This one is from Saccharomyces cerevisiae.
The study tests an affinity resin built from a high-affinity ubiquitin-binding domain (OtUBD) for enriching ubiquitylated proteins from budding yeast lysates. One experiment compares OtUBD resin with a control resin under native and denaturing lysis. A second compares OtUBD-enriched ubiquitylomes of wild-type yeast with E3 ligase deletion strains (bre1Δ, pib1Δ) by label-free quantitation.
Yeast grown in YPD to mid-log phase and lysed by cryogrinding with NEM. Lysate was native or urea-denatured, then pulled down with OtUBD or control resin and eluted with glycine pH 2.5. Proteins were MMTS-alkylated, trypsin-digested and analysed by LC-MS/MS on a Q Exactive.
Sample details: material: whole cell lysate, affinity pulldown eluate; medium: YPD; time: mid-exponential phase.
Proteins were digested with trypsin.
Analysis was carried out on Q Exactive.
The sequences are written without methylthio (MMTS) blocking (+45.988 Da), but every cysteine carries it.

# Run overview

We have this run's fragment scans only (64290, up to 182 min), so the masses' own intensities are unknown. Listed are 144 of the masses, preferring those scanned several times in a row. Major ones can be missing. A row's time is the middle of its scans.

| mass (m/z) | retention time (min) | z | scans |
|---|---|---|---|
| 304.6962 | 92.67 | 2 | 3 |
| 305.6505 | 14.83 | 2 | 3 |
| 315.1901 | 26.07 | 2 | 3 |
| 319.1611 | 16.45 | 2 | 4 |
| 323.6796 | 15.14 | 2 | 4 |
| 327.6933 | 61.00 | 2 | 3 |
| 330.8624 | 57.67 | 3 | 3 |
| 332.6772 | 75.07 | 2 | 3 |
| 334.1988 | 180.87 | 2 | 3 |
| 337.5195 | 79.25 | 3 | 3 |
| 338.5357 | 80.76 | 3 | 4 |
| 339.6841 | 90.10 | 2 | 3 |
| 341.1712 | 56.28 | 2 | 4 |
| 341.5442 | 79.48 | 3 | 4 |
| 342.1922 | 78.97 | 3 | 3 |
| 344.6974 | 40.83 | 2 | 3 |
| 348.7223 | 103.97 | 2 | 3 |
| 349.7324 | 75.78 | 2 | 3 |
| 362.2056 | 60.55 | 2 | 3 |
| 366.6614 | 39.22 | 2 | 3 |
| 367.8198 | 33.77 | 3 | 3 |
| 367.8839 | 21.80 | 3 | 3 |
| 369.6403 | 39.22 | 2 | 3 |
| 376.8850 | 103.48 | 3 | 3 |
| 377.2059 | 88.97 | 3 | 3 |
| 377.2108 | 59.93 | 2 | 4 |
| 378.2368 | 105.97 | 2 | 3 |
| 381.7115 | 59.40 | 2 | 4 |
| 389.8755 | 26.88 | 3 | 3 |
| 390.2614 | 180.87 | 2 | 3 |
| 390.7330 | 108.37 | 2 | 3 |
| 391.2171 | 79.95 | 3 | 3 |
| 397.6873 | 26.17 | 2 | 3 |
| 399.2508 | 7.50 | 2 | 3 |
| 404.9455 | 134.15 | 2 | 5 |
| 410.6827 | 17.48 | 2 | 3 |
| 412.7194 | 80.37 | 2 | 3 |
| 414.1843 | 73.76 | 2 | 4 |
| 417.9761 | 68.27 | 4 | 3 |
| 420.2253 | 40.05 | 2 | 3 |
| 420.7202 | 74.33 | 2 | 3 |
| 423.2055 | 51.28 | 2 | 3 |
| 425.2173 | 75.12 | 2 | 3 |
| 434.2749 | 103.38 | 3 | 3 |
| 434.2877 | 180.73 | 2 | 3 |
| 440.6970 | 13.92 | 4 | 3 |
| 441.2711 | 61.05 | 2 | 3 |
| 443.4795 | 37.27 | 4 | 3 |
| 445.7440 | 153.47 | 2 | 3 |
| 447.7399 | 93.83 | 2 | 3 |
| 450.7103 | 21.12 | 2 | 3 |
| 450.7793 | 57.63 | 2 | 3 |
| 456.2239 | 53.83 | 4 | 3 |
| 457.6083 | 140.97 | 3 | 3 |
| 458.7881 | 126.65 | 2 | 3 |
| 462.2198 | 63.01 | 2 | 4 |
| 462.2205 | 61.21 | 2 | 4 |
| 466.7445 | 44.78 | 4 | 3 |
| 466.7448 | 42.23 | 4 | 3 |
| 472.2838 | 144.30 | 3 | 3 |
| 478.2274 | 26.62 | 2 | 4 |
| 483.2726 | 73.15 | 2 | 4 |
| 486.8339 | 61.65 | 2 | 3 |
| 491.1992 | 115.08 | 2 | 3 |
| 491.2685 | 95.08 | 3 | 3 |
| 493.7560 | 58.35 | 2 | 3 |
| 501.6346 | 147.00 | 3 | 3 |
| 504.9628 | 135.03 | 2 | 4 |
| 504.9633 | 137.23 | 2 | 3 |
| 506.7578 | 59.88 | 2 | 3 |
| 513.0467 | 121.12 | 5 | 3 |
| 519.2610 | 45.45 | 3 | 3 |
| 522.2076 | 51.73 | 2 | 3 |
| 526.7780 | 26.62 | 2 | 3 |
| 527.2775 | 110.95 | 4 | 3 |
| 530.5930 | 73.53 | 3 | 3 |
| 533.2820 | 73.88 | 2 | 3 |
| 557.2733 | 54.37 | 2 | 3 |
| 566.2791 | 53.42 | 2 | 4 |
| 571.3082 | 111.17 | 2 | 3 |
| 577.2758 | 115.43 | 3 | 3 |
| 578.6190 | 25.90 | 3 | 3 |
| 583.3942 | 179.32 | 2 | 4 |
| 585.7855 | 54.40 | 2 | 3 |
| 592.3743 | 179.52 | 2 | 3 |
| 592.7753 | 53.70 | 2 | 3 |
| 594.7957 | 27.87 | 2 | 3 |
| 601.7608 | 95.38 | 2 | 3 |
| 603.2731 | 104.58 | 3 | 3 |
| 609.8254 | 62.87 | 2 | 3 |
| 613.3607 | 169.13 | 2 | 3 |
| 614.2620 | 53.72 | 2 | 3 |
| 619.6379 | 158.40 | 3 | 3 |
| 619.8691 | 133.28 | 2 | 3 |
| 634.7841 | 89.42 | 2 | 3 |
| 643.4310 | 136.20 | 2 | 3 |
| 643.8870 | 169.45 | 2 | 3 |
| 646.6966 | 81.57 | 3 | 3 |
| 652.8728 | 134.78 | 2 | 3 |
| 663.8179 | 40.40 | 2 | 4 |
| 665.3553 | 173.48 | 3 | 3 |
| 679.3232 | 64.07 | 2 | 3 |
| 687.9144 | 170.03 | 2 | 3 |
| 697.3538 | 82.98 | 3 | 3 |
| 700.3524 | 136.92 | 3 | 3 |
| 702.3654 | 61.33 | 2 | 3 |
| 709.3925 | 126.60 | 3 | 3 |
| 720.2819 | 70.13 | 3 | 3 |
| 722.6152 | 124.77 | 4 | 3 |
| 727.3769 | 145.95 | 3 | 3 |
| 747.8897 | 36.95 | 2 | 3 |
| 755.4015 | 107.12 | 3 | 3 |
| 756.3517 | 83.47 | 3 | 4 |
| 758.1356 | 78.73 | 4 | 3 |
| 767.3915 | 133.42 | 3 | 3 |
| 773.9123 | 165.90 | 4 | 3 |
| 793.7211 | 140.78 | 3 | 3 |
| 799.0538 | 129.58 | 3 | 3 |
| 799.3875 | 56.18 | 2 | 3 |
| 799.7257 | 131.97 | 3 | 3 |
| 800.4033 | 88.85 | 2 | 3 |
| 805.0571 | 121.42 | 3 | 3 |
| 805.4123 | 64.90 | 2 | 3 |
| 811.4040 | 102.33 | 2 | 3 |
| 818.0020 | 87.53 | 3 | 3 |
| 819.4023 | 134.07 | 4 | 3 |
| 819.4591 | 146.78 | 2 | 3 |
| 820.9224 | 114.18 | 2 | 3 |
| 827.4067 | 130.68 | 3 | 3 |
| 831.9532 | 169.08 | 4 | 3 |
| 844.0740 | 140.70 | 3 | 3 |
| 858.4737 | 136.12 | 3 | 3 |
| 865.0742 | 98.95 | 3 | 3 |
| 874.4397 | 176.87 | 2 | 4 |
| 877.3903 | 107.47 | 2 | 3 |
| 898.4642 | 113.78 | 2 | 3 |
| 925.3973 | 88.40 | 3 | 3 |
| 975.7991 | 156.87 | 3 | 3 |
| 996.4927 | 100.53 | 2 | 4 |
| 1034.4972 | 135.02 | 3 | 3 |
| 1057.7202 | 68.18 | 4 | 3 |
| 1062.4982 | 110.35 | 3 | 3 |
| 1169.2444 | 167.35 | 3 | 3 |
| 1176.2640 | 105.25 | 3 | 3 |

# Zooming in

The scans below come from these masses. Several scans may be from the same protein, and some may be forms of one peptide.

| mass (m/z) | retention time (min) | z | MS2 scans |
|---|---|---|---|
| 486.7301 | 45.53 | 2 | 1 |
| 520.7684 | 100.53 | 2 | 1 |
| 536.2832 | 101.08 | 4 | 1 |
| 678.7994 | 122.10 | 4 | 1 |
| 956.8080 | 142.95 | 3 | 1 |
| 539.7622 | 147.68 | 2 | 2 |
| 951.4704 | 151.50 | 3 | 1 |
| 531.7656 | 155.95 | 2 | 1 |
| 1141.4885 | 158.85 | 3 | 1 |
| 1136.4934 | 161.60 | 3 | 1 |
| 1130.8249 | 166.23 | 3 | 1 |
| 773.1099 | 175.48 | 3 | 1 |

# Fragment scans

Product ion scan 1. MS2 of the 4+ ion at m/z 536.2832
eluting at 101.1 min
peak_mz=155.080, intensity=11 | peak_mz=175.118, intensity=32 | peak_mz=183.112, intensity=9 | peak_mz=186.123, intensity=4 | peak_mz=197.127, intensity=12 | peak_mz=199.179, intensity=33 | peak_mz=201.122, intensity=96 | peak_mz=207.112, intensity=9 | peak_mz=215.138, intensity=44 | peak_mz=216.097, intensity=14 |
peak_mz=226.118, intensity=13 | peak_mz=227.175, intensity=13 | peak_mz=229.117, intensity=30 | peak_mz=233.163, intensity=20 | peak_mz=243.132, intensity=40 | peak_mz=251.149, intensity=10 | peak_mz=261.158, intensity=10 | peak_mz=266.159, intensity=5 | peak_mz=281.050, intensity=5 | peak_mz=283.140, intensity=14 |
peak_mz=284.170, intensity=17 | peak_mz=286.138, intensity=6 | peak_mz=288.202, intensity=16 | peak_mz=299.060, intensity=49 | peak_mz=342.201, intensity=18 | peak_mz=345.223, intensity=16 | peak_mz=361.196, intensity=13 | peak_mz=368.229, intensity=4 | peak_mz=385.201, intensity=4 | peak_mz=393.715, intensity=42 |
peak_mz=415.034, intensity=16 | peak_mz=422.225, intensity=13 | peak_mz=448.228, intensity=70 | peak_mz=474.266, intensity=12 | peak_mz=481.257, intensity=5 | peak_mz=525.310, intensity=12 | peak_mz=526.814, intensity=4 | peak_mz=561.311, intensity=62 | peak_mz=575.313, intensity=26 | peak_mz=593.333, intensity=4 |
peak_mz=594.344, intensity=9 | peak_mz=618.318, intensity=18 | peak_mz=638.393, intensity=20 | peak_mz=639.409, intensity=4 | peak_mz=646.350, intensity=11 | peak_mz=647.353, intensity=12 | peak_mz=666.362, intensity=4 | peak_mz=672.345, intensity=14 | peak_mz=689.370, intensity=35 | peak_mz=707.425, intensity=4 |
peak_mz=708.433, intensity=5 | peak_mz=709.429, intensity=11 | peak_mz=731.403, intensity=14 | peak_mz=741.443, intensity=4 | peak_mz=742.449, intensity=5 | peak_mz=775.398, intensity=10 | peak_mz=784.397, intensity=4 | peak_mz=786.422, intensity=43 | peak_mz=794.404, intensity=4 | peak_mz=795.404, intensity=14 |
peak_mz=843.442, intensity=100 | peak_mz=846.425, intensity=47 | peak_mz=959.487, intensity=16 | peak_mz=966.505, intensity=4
Explained peaks: nothing assigned
Peptide: no reliable match

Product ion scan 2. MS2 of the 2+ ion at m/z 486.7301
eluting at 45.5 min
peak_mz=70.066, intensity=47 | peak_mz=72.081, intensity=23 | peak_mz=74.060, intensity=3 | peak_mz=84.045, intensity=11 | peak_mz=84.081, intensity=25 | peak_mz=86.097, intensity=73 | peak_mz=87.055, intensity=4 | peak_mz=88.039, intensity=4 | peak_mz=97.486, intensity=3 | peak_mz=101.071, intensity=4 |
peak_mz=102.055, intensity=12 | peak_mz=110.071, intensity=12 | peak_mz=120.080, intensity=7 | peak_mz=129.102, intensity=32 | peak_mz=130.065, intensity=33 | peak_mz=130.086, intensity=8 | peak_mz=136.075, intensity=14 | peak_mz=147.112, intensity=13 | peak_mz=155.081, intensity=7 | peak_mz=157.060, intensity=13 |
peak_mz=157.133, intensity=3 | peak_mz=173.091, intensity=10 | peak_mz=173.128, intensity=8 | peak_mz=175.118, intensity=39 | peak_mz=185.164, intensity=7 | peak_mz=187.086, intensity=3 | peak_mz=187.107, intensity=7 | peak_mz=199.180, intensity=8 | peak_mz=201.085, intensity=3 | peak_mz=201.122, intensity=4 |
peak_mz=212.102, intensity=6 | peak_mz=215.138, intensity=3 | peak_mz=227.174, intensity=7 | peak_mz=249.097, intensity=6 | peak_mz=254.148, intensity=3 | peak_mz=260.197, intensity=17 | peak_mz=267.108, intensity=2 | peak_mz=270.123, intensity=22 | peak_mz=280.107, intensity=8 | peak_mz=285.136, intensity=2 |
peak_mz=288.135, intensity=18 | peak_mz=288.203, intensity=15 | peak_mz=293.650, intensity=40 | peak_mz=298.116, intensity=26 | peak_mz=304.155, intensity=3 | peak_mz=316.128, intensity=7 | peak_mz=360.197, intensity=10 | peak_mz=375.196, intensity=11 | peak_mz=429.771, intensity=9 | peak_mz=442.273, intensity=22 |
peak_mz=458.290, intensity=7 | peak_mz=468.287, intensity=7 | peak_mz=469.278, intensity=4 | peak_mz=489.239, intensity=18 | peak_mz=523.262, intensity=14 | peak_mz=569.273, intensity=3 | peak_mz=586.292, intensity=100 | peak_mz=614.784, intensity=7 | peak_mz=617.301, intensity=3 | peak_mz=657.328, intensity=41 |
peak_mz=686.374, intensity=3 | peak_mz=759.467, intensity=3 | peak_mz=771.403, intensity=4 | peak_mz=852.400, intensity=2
Explained peaks: 70.066 immonium P, 84.045 immonium E-H2O, 87.055 immonium N, 102.055 a1+, 173.091 internal AE-CO, 175.118 y1+, 201.085 internal AE, 212.102 internal PN, 285.136 y5-NH3++, 288.135 a2+, 293.650 y5++, 298.116 b2-H2O+, 316.128 b2+, 375.196 y3+, 489.239 y4+, 586.292 y5+, 657.328 y6+
Peptide: EWAPNAER, probability 0.99
Source protein: 1,4-alpha-glucan-branching enzyme (GLC3, P32775)

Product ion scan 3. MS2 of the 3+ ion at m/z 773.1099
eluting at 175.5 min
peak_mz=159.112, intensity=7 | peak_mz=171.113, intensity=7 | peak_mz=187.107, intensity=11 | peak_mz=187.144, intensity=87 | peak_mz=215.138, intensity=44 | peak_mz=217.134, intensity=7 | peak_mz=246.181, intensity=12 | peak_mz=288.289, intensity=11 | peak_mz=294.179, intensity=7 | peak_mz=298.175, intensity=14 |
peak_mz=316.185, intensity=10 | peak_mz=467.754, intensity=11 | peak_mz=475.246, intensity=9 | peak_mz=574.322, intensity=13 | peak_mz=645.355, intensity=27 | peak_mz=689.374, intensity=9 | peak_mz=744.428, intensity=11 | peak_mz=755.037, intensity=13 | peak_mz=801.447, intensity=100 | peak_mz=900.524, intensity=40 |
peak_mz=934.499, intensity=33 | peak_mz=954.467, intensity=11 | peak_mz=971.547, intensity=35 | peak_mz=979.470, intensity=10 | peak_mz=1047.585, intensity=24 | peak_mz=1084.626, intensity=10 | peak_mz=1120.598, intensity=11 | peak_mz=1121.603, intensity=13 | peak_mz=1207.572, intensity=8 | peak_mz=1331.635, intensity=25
Explained peaks: 159.112 a2+, 171.113 internal AV, 187.107 b2+, 187.144 internal LT-CO, 215.138 internal LT, 246.181 y2+, 298.175 internal SPL, 574.322 y5+, 645.355 y6+, 744.428 y7+, 801.447 y8+, 900.524 y9+, 971.547 y10+, 1084.626 y11+, 1120.598 b10+, 1121.603 b10+ M+1
Peptide: VSPLTYFIQALLAVGVANVDVK, probability 0.90
Source protein: Pleiotropic ABC efflux transporter of multiple drugs (PDR5, P33302)

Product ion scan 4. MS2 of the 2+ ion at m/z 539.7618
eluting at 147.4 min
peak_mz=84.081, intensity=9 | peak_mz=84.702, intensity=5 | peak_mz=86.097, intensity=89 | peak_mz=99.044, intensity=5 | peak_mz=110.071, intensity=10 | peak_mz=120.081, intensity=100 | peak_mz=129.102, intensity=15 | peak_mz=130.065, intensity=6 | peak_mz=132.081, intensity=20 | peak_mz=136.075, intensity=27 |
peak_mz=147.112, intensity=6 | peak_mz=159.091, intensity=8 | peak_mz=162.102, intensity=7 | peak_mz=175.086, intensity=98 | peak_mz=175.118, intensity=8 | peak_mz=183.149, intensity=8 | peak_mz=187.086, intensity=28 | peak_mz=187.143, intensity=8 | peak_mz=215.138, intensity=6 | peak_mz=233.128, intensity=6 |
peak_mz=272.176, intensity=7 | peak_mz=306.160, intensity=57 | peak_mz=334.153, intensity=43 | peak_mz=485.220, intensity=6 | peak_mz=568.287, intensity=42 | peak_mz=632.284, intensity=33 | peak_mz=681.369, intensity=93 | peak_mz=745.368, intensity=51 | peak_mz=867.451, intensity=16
Explained peaks: 86.097 immonium L/I, 120.081 immonium F, 136.075 immonium Y, 159.091 immonium W, 175.118 y1+, 306.160 a2+, 334.153 b2+, 485.220 y3+, 568.287 y4-CH4SO+, 632.284 y4+, 681.369 y5-CH4SO+, 745.368 y5+, 867.451 y6-CH4SO+
Peptide: FWIFM(ox)YR, probability 0.99
Source protein: Pleiotropic ABC efflux transporter of multiple drugs (PDR5, P33302) (or a close relative)

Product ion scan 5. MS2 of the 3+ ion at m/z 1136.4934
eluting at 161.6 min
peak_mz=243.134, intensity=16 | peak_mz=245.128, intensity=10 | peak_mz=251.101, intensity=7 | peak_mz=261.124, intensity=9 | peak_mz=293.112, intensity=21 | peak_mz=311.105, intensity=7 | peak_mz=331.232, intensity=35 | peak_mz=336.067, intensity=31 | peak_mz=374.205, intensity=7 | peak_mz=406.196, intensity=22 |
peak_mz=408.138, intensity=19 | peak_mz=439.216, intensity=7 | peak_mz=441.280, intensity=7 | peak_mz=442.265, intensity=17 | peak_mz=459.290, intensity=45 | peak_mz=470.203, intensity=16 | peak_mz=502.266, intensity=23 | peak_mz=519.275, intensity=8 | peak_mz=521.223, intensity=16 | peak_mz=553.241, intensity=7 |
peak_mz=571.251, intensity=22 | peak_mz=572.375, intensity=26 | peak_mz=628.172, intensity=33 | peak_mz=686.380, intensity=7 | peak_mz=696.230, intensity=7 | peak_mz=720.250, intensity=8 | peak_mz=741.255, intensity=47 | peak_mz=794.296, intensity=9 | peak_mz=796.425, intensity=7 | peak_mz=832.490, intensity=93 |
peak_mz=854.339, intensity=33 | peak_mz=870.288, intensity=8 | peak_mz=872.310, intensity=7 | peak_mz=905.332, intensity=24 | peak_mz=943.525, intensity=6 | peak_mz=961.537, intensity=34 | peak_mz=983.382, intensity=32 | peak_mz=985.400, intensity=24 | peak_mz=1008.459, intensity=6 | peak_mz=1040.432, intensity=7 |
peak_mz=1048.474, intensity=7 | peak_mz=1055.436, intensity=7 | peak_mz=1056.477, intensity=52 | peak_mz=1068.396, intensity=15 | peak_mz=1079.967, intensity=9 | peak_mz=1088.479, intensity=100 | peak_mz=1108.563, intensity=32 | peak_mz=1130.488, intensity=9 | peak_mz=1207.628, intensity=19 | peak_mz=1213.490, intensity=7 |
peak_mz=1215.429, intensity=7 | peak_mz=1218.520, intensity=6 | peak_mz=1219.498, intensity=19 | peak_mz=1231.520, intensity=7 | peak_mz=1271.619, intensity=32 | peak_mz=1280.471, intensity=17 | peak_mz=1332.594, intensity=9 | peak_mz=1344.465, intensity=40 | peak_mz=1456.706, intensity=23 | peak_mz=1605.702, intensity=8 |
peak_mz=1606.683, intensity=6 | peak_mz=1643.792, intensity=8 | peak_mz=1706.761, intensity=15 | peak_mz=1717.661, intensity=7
Explained peaks: 243.134 internal EL, 261.124 internal PY, 293.112 internal YE, 311.105 internal YM(ox), 331.232 y3+, 336.067 b3+, 374.205 internal PYL, 406.196 internal YEL, 408.138 internal DYE, 441.280 y4-H2O+, 442.265 y4-NH3+, 459.290 y4+, 470.203 internal PPSGM, 502.266 internal PYLQ, 519.275 internal YELL, 521.223 internal DYEL, 571.251 internal PPSGMT, 572.375 y5+, 628.172 b5+, 686.380 internal PYLQLA, 741.255 b6+, 832.490 y7+, 854.339 b7+, 943.525 y8-H2O+, 961.537 y8+, 983.382 b8+, 1056.477 y19-CH4SO++, 1079.967 y19-NH3++, 1088.479 y19++, 1108.563 y9+, 1207.628 y10-CH4SO+, 1213.490 b10-H2O+, 1271.619 y10+, 1456.706 y12+, 1605.702 y13+, 1706.761 y14+
Peptide: CADYELLEFTPPSGMTCGQYM(ox)EPYLQLAK with an M+1 precursor, probability 0.99
Source protein: Pleiotropic ABC efflux transporter of multiple drugs (PDR5, P33302)

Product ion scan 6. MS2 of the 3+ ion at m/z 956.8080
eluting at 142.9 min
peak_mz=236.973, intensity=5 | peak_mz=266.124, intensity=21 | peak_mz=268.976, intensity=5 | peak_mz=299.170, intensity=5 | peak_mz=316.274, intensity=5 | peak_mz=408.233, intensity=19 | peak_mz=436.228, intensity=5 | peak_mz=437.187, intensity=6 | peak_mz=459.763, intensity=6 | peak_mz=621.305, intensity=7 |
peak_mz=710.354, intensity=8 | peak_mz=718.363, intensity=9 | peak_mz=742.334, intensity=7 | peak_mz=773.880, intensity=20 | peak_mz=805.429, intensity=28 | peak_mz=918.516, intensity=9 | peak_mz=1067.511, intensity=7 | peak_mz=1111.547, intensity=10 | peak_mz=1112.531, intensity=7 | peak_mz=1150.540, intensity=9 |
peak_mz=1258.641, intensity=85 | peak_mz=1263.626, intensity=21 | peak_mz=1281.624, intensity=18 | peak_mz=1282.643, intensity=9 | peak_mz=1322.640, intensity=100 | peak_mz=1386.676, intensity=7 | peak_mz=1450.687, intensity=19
Explained peaks: 266.124 internal HQ, 299.170 b3+, 408.233 a4+, 436.228 b4+, 437.187 internal NHGQ, 459.763 b9++, 621.305 b6+, 773.880 b14++, 805.429 b8+, 918.516 b9+, 1067.511 b10+, 1150.540 b11-H2O+, 1258.641 y11-CH4SO+, 1263.626 b12-H2O+, 1281.624 b12+, 1322.640 y11+, 1450.687 y12+
Peptide: LANHGQAILCTIHQPSAILM(ox)QEFDR, probability 0.90
Source protein: Pleiotropic ABC efflux transporter of multiple drugs (PDR5, P33302)

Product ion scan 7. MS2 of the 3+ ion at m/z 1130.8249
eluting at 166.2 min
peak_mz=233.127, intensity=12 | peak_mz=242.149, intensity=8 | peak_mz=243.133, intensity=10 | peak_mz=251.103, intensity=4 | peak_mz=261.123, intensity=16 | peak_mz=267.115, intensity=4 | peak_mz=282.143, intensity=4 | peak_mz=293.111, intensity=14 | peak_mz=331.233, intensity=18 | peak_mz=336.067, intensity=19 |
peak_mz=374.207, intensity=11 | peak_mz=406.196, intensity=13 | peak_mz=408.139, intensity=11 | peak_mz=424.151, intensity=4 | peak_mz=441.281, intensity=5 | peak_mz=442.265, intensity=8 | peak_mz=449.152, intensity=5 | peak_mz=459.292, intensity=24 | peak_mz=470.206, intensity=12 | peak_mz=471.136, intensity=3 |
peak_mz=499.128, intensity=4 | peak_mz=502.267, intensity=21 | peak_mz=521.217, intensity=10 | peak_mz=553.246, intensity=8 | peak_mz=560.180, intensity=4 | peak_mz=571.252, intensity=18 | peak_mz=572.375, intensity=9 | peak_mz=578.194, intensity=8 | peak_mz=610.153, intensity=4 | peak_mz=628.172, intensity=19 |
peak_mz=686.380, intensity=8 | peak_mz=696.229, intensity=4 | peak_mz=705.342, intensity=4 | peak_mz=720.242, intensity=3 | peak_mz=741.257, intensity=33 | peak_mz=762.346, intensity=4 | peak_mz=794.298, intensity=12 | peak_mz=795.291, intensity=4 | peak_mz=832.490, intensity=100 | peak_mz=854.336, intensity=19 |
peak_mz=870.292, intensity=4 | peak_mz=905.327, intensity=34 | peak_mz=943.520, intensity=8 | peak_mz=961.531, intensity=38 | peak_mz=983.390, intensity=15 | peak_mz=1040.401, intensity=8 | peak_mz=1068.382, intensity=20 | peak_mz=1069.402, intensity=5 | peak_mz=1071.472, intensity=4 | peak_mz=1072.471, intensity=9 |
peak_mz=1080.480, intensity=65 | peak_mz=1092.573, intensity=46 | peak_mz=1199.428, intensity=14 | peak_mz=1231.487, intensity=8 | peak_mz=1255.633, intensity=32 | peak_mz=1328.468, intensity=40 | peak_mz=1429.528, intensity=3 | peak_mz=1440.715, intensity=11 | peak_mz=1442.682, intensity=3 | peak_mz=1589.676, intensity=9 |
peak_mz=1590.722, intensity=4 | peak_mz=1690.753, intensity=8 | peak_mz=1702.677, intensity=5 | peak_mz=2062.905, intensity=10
Explained peaks: 233.127 internal PY-CO, 242.149 internal LQ, 243.133 internal EL, 261.123 internal PY, 282.143 internal PPS, 293.111 internal YE, 331.233 y3+, 336.067 b3+, 374.207 internal PYL, 406.196 internal YEL, 408.139 internal DYE, 424.151 internal YME, 441.281 y4-H2O+, 442.265 y4-NH3+, 459.292 y4+, 470.206 internal PPSGM, 471.136 a4+, 499.128 b4+, 502.267 internal PYLQ, 571.252 internal PPSGMT, 572.375 y5+, 628.172 b5+, 686.380 internal PYLQLA, 741.257 b6+, 832.490 y7+, 854.336 b7+, 943.520 y8-H2O+, 961.531 y8+, 983.390 b8+, 1071.472 y19-H2O++, 1080.480 y19++, 1092.573 y9+, 1231.487 b10+, 1255.633 y10+, 1440.715 y12+, 1690.753 y14+, 2062.905 y18+
Peptide: CADYELLEFTPPSGMTCGQYMEPYLQLAK, probability 0.99
Source protein: Pleiotropic ABC efflux transporter of multiple drugs (PDR5, P33302)

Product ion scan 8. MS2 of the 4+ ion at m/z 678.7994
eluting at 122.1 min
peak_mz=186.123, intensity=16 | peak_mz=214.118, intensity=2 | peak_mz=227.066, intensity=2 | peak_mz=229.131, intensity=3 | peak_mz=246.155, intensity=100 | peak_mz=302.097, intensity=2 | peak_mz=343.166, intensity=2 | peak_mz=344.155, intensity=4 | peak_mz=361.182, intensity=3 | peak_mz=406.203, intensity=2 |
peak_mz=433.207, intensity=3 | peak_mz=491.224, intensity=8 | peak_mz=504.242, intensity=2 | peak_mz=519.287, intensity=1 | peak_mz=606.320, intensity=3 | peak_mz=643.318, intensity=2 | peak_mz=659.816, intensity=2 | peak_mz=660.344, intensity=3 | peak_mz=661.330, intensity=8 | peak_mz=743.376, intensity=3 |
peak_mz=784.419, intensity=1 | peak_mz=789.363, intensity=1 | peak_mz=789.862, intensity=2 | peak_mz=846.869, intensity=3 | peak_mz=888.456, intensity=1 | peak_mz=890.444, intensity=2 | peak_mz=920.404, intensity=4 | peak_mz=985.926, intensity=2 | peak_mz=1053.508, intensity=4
Explained peaks: 186.123 a2+, 214.118 b2+, 302.097 internal EDG, 406.203 y4+, 519.287 y5+, 606.320 y6+, 659.816 y11++, 743.376 y7+, 789.363 y14++, 789.862 y14++ M+1, 846.869 y15++, 890.444 y8+, 920.404 y16++, 985.926 y17++, 1053.508 y9+
Peptide: NVEDGLNMFDGSDHQYFHSISSGR, probability 0.99
Source protein: 1,4-alpha-glucan-branching enzyme (GLC3, P32775)

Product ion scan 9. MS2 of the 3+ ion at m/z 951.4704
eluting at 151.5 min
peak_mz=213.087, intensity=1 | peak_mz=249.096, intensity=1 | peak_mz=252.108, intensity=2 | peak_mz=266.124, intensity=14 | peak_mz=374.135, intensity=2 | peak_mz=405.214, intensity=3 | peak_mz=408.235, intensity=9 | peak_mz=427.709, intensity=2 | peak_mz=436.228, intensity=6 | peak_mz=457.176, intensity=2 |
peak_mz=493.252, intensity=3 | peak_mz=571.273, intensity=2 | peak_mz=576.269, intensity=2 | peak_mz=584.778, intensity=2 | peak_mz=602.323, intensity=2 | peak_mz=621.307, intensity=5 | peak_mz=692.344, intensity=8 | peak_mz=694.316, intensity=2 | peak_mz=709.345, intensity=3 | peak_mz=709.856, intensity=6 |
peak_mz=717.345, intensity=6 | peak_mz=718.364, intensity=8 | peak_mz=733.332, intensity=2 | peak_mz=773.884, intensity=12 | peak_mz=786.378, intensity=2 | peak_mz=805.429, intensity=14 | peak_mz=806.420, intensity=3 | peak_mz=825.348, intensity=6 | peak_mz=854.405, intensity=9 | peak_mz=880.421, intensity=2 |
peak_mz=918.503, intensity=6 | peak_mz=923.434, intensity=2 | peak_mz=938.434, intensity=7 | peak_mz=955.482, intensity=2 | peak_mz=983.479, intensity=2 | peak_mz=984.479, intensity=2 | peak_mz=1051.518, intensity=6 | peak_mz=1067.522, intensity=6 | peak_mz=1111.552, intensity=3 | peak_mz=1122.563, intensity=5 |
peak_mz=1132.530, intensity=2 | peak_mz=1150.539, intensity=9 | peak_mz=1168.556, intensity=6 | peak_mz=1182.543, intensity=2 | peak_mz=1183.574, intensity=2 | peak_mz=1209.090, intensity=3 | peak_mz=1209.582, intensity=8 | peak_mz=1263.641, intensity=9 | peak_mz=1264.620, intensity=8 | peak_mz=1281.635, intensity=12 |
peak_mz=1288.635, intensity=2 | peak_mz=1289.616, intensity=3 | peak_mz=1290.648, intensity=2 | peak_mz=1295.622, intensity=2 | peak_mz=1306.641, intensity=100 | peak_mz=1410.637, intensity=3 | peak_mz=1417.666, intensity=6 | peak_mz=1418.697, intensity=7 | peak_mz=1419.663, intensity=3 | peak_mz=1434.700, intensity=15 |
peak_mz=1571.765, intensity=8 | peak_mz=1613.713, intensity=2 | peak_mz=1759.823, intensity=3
Against scan 6, this peptide measures about 16.01 Da lighter. Shared peaks include scan 6's b4+, b6+, b8+, b9+, b10+, b12+ and b14++. Moved by the same mass: that scan's y11+ to 1306.641, y12+ to 1434.700.
Explained peaks: 252.108 internal NH, 266.124 internal HQ, 408.235 a4+, 436.228 b4+, 493.252 b5+, 576.269 b11-NH3++, 584.778 b11++, 621.307 b6+, 692.344 b7+, 694.316 y5+, 709.345 y12-NH3++, 709.856 b13++, 773.884 b14++, 786.378 y13++, 805.429 b8+, 825.348 y6+, 918.503 b9+, 938.434 y7+, 1051.518 y8+, 1067.522 b10+, 1122.563 y9+, 1150.539 b11-H2O+, 1168.556 b11+, 1209.090 y21++, 1209.582 y10+, 1263.641 b12-H2O+, 1264.620 b12-NH3+, 1281.635 b12+, 1288.635 y11-H2O+, 1289.616 y11-NH3+, 1306.641 y11+, 1417.666 y12-NH3+, 1418.697 b13+, 1434.700 y12+, 1571.765 y13+
Peptide: LANHGQAILCTIHQPSAILMQEFDR, probability 0.99
Source protein: Pleiotropic ABC efflux transporter of multiple drugs (PDR5, P33302)

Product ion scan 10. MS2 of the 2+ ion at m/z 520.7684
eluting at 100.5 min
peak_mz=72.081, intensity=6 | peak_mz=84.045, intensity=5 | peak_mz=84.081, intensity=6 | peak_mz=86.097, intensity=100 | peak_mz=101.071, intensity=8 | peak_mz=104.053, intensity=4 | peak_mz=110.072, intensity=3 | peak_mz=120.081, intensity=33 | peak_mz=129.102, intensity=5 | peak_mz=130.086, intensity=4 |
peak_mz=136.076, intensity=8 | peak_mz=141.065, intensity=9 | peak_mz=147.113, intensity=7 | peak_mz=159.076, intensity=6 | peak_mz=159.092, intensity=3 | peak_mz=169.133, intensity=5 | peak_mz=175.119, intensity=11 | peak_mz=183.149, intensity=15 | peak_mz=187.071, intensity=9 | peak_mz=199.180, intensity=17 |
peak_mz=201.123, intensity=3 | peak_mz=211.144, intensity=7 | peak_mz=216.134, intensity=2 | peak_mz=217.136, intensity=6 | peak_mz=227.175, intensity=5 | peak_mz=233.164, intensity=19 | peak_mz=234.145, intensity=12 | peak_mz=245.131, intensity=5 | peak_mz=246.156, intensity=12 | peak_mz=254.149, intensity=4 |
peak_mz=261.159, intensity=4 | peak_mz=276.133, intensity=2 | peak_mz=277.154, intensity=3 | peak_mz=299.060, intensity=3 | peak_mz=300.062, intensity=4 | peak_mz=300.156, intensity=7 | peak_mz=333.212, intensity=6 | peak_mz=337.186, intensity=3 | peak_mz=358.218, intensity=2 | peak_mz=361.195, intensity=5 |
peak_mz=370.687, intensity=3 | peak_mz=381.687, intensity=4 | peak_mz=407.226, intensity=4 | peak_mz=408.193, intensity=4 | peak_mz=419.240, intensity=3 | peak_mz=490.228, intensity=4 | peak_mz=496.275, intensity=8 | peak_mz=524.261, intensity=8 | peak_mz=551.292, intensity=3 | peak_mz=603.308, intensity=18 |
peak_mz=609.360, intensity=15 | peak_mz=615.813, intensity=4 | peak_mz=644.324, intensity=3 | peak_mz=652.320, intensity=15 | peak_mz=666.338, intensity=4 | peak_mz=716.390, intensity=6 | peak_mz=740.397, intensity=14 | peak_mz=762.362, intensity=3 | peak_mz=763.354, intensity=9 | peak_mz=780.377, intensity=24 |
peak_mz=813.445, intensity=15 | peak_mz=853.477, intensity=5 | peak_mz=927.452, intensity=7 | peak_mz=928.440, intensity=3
Explained peaks: 84.045 immonium Q-NH3, 86.097 immonium L/I, 101.071 immonium Q, 120.081 immonium F, 136.076 immonium Y, 159.092 immonium W, 175.119 y1+, 233.164 a2+, 261.159 b2+, 276.133 internal FQ, 361.195 y2+, 524.261 y3+, 652.320 y4+, 763.354 y5-NH3+, 780.377 y5+, 927.452 y6+
Peptide: LFQQYWR, probability 0.99
Source protein: Pleiotropic ABC efflux transporter of multiple drugs (PDR5, P33302) (or a close relative)

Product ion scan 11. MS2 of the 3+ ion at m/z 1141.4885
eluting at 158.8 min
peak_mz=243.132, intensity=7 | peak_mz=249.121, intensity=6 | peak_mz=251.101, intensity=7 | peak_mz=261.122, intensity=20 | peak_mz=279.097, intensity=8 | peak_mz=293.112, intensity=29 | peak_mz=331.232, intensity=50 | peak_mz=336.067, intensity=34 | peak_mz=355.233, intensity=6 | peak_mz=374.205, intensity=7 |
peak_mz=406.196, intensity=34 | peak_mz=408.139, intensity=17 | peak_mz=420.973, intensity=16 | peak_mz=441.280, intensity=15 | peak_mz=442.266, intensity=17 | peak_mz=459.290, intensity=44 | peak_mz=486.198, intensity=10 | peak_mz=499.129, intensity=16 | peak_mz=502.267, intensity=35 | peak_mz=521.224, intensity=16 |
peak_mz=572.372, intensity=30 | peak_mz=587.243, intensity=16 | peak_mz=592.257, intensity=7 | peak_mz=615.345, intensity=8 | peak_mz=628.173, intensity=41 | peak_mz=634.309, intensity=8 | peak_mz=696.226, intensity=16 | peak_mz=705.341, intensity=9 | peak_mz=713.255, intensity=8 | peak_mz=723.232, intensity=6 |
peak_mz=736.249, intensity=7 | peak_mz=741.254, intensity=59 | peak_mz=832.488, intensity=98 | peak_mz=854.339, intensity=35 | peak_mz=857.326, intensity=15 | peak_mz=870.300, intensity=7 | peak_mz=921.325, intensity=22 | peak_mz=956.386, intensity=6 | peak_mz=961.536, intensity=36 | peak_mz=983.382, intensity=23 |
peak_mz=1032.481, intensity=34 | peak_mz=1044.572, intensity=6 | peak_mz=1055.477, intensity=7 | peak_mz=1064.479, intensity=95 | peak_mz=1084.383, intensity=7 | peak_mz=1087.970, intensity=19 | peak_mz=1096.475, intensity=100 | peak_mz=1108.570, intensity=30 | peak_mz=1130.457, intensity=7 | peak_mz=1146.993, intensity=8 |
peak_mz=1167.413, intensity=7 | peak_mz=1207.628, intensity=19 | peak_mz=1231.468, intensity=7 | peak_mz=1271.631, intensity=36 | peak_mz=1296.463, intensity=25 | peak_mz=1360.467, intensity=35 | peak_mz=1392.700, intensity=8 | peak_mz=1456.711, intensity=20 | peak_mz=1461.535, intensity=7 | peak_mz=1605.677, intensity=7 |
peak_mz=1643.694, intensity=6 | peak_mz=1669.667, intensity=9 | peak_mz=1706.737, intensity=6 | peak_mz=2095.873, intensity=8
Relative to scan 7, this peptide measures about 31.99 Da heavier. Shared peaks include scan 7's b6+, b7+, b8+, y3+, y4+, y5+, y7+ and y8+. Shifted by that mass, divided by the ion's charge: scan 7's y19++ to 1096.475.
Explained peaks: 243.132 internal EL, 249.121 internal FT, 251.101 internal DY-CO, 261.122 internal PY, 279.097 internal DY, 293.112 internal YE, 331.232 y3+, 336.067 b3+, 355.233 internal LQL, 374.205 internal PYL, 406.196 internal YEL, 408.139 internal DYE, 441.280 y4-H2O+, 442.266 y4-NH3+, 459.290 y4+, 486.198 internal PPSGM(ox), 499.129 b4+, 502.267 internal PYLQ, 521.224 internal DYEL, 572.372 y5+, 587.243 internal PPSGM(ox)T, 615.345 internal PYLQL, 628.173 b5+, 741.254 b6+, 832.488 y7+, 854.339 b7+, 961.536 y8+, 983.382 b8+, 1044.572 y9-CH4SO+, 1064.479 y19-CH4SO++, 1087.970 y19-NH3++, 1096.475 y19++, 1108.570 y9+, 1130.457 b9+, 1146.993 y20++, 1207.628 y10-CH4SO+, 1271.631 y10+, 1392.700 y12-CH4SO+, 1456.711 y12+, 1706.737 y14+
Peptide: CADYELLEFTPPSGM(ox)TCGQYM(ox)EPYLQLAK, probability 0.99
Source protein: Pleiotropic ABC efflux transporter of multiple drugs (PDR5, P33302)

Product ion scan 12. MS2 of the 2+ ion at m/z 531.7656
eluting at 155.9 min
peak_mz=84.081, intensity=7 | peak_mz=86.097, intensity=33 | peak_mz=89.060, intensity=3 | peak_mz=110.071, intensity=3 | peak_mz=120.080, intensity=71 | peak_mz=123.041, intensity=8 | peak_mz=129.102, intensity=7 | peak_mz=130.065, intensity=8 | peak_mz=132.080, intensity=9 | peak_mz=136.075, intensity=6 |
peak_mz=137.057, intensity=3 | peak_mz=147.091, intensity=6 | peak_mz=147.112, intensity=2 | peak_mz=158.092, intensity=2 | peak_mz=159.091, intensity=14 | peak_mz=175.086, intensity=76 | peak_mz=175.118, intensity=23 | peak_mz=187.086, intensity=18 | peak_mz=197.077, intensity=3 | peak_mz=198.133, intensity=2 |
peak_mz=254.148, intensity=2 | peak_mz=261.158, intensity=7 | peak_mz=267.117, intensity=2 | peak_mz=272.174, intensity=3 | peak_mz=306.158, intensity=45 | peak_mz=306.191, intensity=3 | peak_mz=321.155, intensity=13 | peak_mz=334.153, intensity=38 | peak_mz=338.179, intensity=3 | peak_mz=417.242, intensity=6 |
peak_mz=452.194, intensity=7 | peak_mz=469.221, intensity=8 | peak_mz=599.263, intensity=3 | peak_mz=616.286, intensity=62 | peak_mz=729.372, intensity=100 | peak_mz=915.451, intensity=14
Against scan 4, the neutral mass is about 15.99 Da lighter. Recurring here: that scan's b2+ and y1+. Shifted by that mass: that scan's y3+ to 469.221, y4+ to 616.286, y5+ to 729.372.
Explained peaks: 86.097 immonium L/I, 120.080 immonium F, 136.075 immonium Y, 158.092 y1-NH3+, 159.091 immonium W, 175.118 y1+, 261.158 internal IF, 306.158 a2+, 321.155 y2-NH3+, 334.153 b2+, 338.179 y2+, 452.194 y3-NH3+, 469.221 y3+, 599.263 y4-NH3+, 616.286 y4+, 729.372 y5+, 915.451 y6+
Peptide: FWIFMYR, probability 0.99
Source protein: Pleiotropic ABC efflux transporter of multiple drugs (PDR5, P33302) (or a close relative)

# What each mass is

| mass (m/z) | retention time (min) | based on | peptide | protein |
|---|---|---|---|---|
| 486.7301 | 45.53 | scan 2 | EWAPNAER | GLC3 |
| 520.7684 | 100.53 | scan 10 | LFQQYWR | PDR5 (or a close relative) |
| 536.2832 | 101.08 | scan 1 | no label | - |
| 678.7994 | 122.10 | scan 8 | NVEDGLNMFDGSDHQYFHSISSGR | GLC3 |
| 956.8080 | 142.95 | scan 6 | LANHGQAILCTIHQPSAILM(ox)QEFDR | PDR5 |
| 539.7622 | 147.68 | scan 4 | FWIFM(ox)YR | PDR5 (or a close relative) |
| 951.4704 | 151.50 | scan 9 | LANHGQAILCTIHQPSAILMQEFDR | PDR5 |
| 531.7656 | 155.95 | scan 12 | FWIFMYR | PDR5 (or a close relative) |
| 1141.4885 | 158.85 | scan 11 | CADYELLEFTPPSGM(ox)TCGQYM(ox)EPYLQLAK | PDR5 |
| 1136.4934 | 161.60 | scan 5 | CADYELLEFTPPSGMTCGQYM(ox)EPYLQLAK with an M+1 precursor | PDR5 |
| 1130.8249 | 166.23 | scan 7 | CADYELLEFTPPSGMTCGQYMEPYLQLAK | PDR5 |
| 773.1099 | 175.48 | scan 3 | VSPLTYFIQALLAVGVANVDVK | PDR5 |

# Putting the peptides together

- Scans 2 and 8: 2 peptides of 1,4-alpha-glucan-branching enzyme (GLC3, P32775). These scans cover residues 77-84 and 292-315 of its 704 residues.
- Scans 3, 4, 5, 6, 7, 9, 10, 11 and 12: 5 peptides of Pleiotropic ABC efflux transporter of multiple drugs (PDR5, P33302). These scans cover residues 1056-1080, 1195-1201 and 1382-1439 of its 1511 residues. 2 of the peptides could also come from a close relative.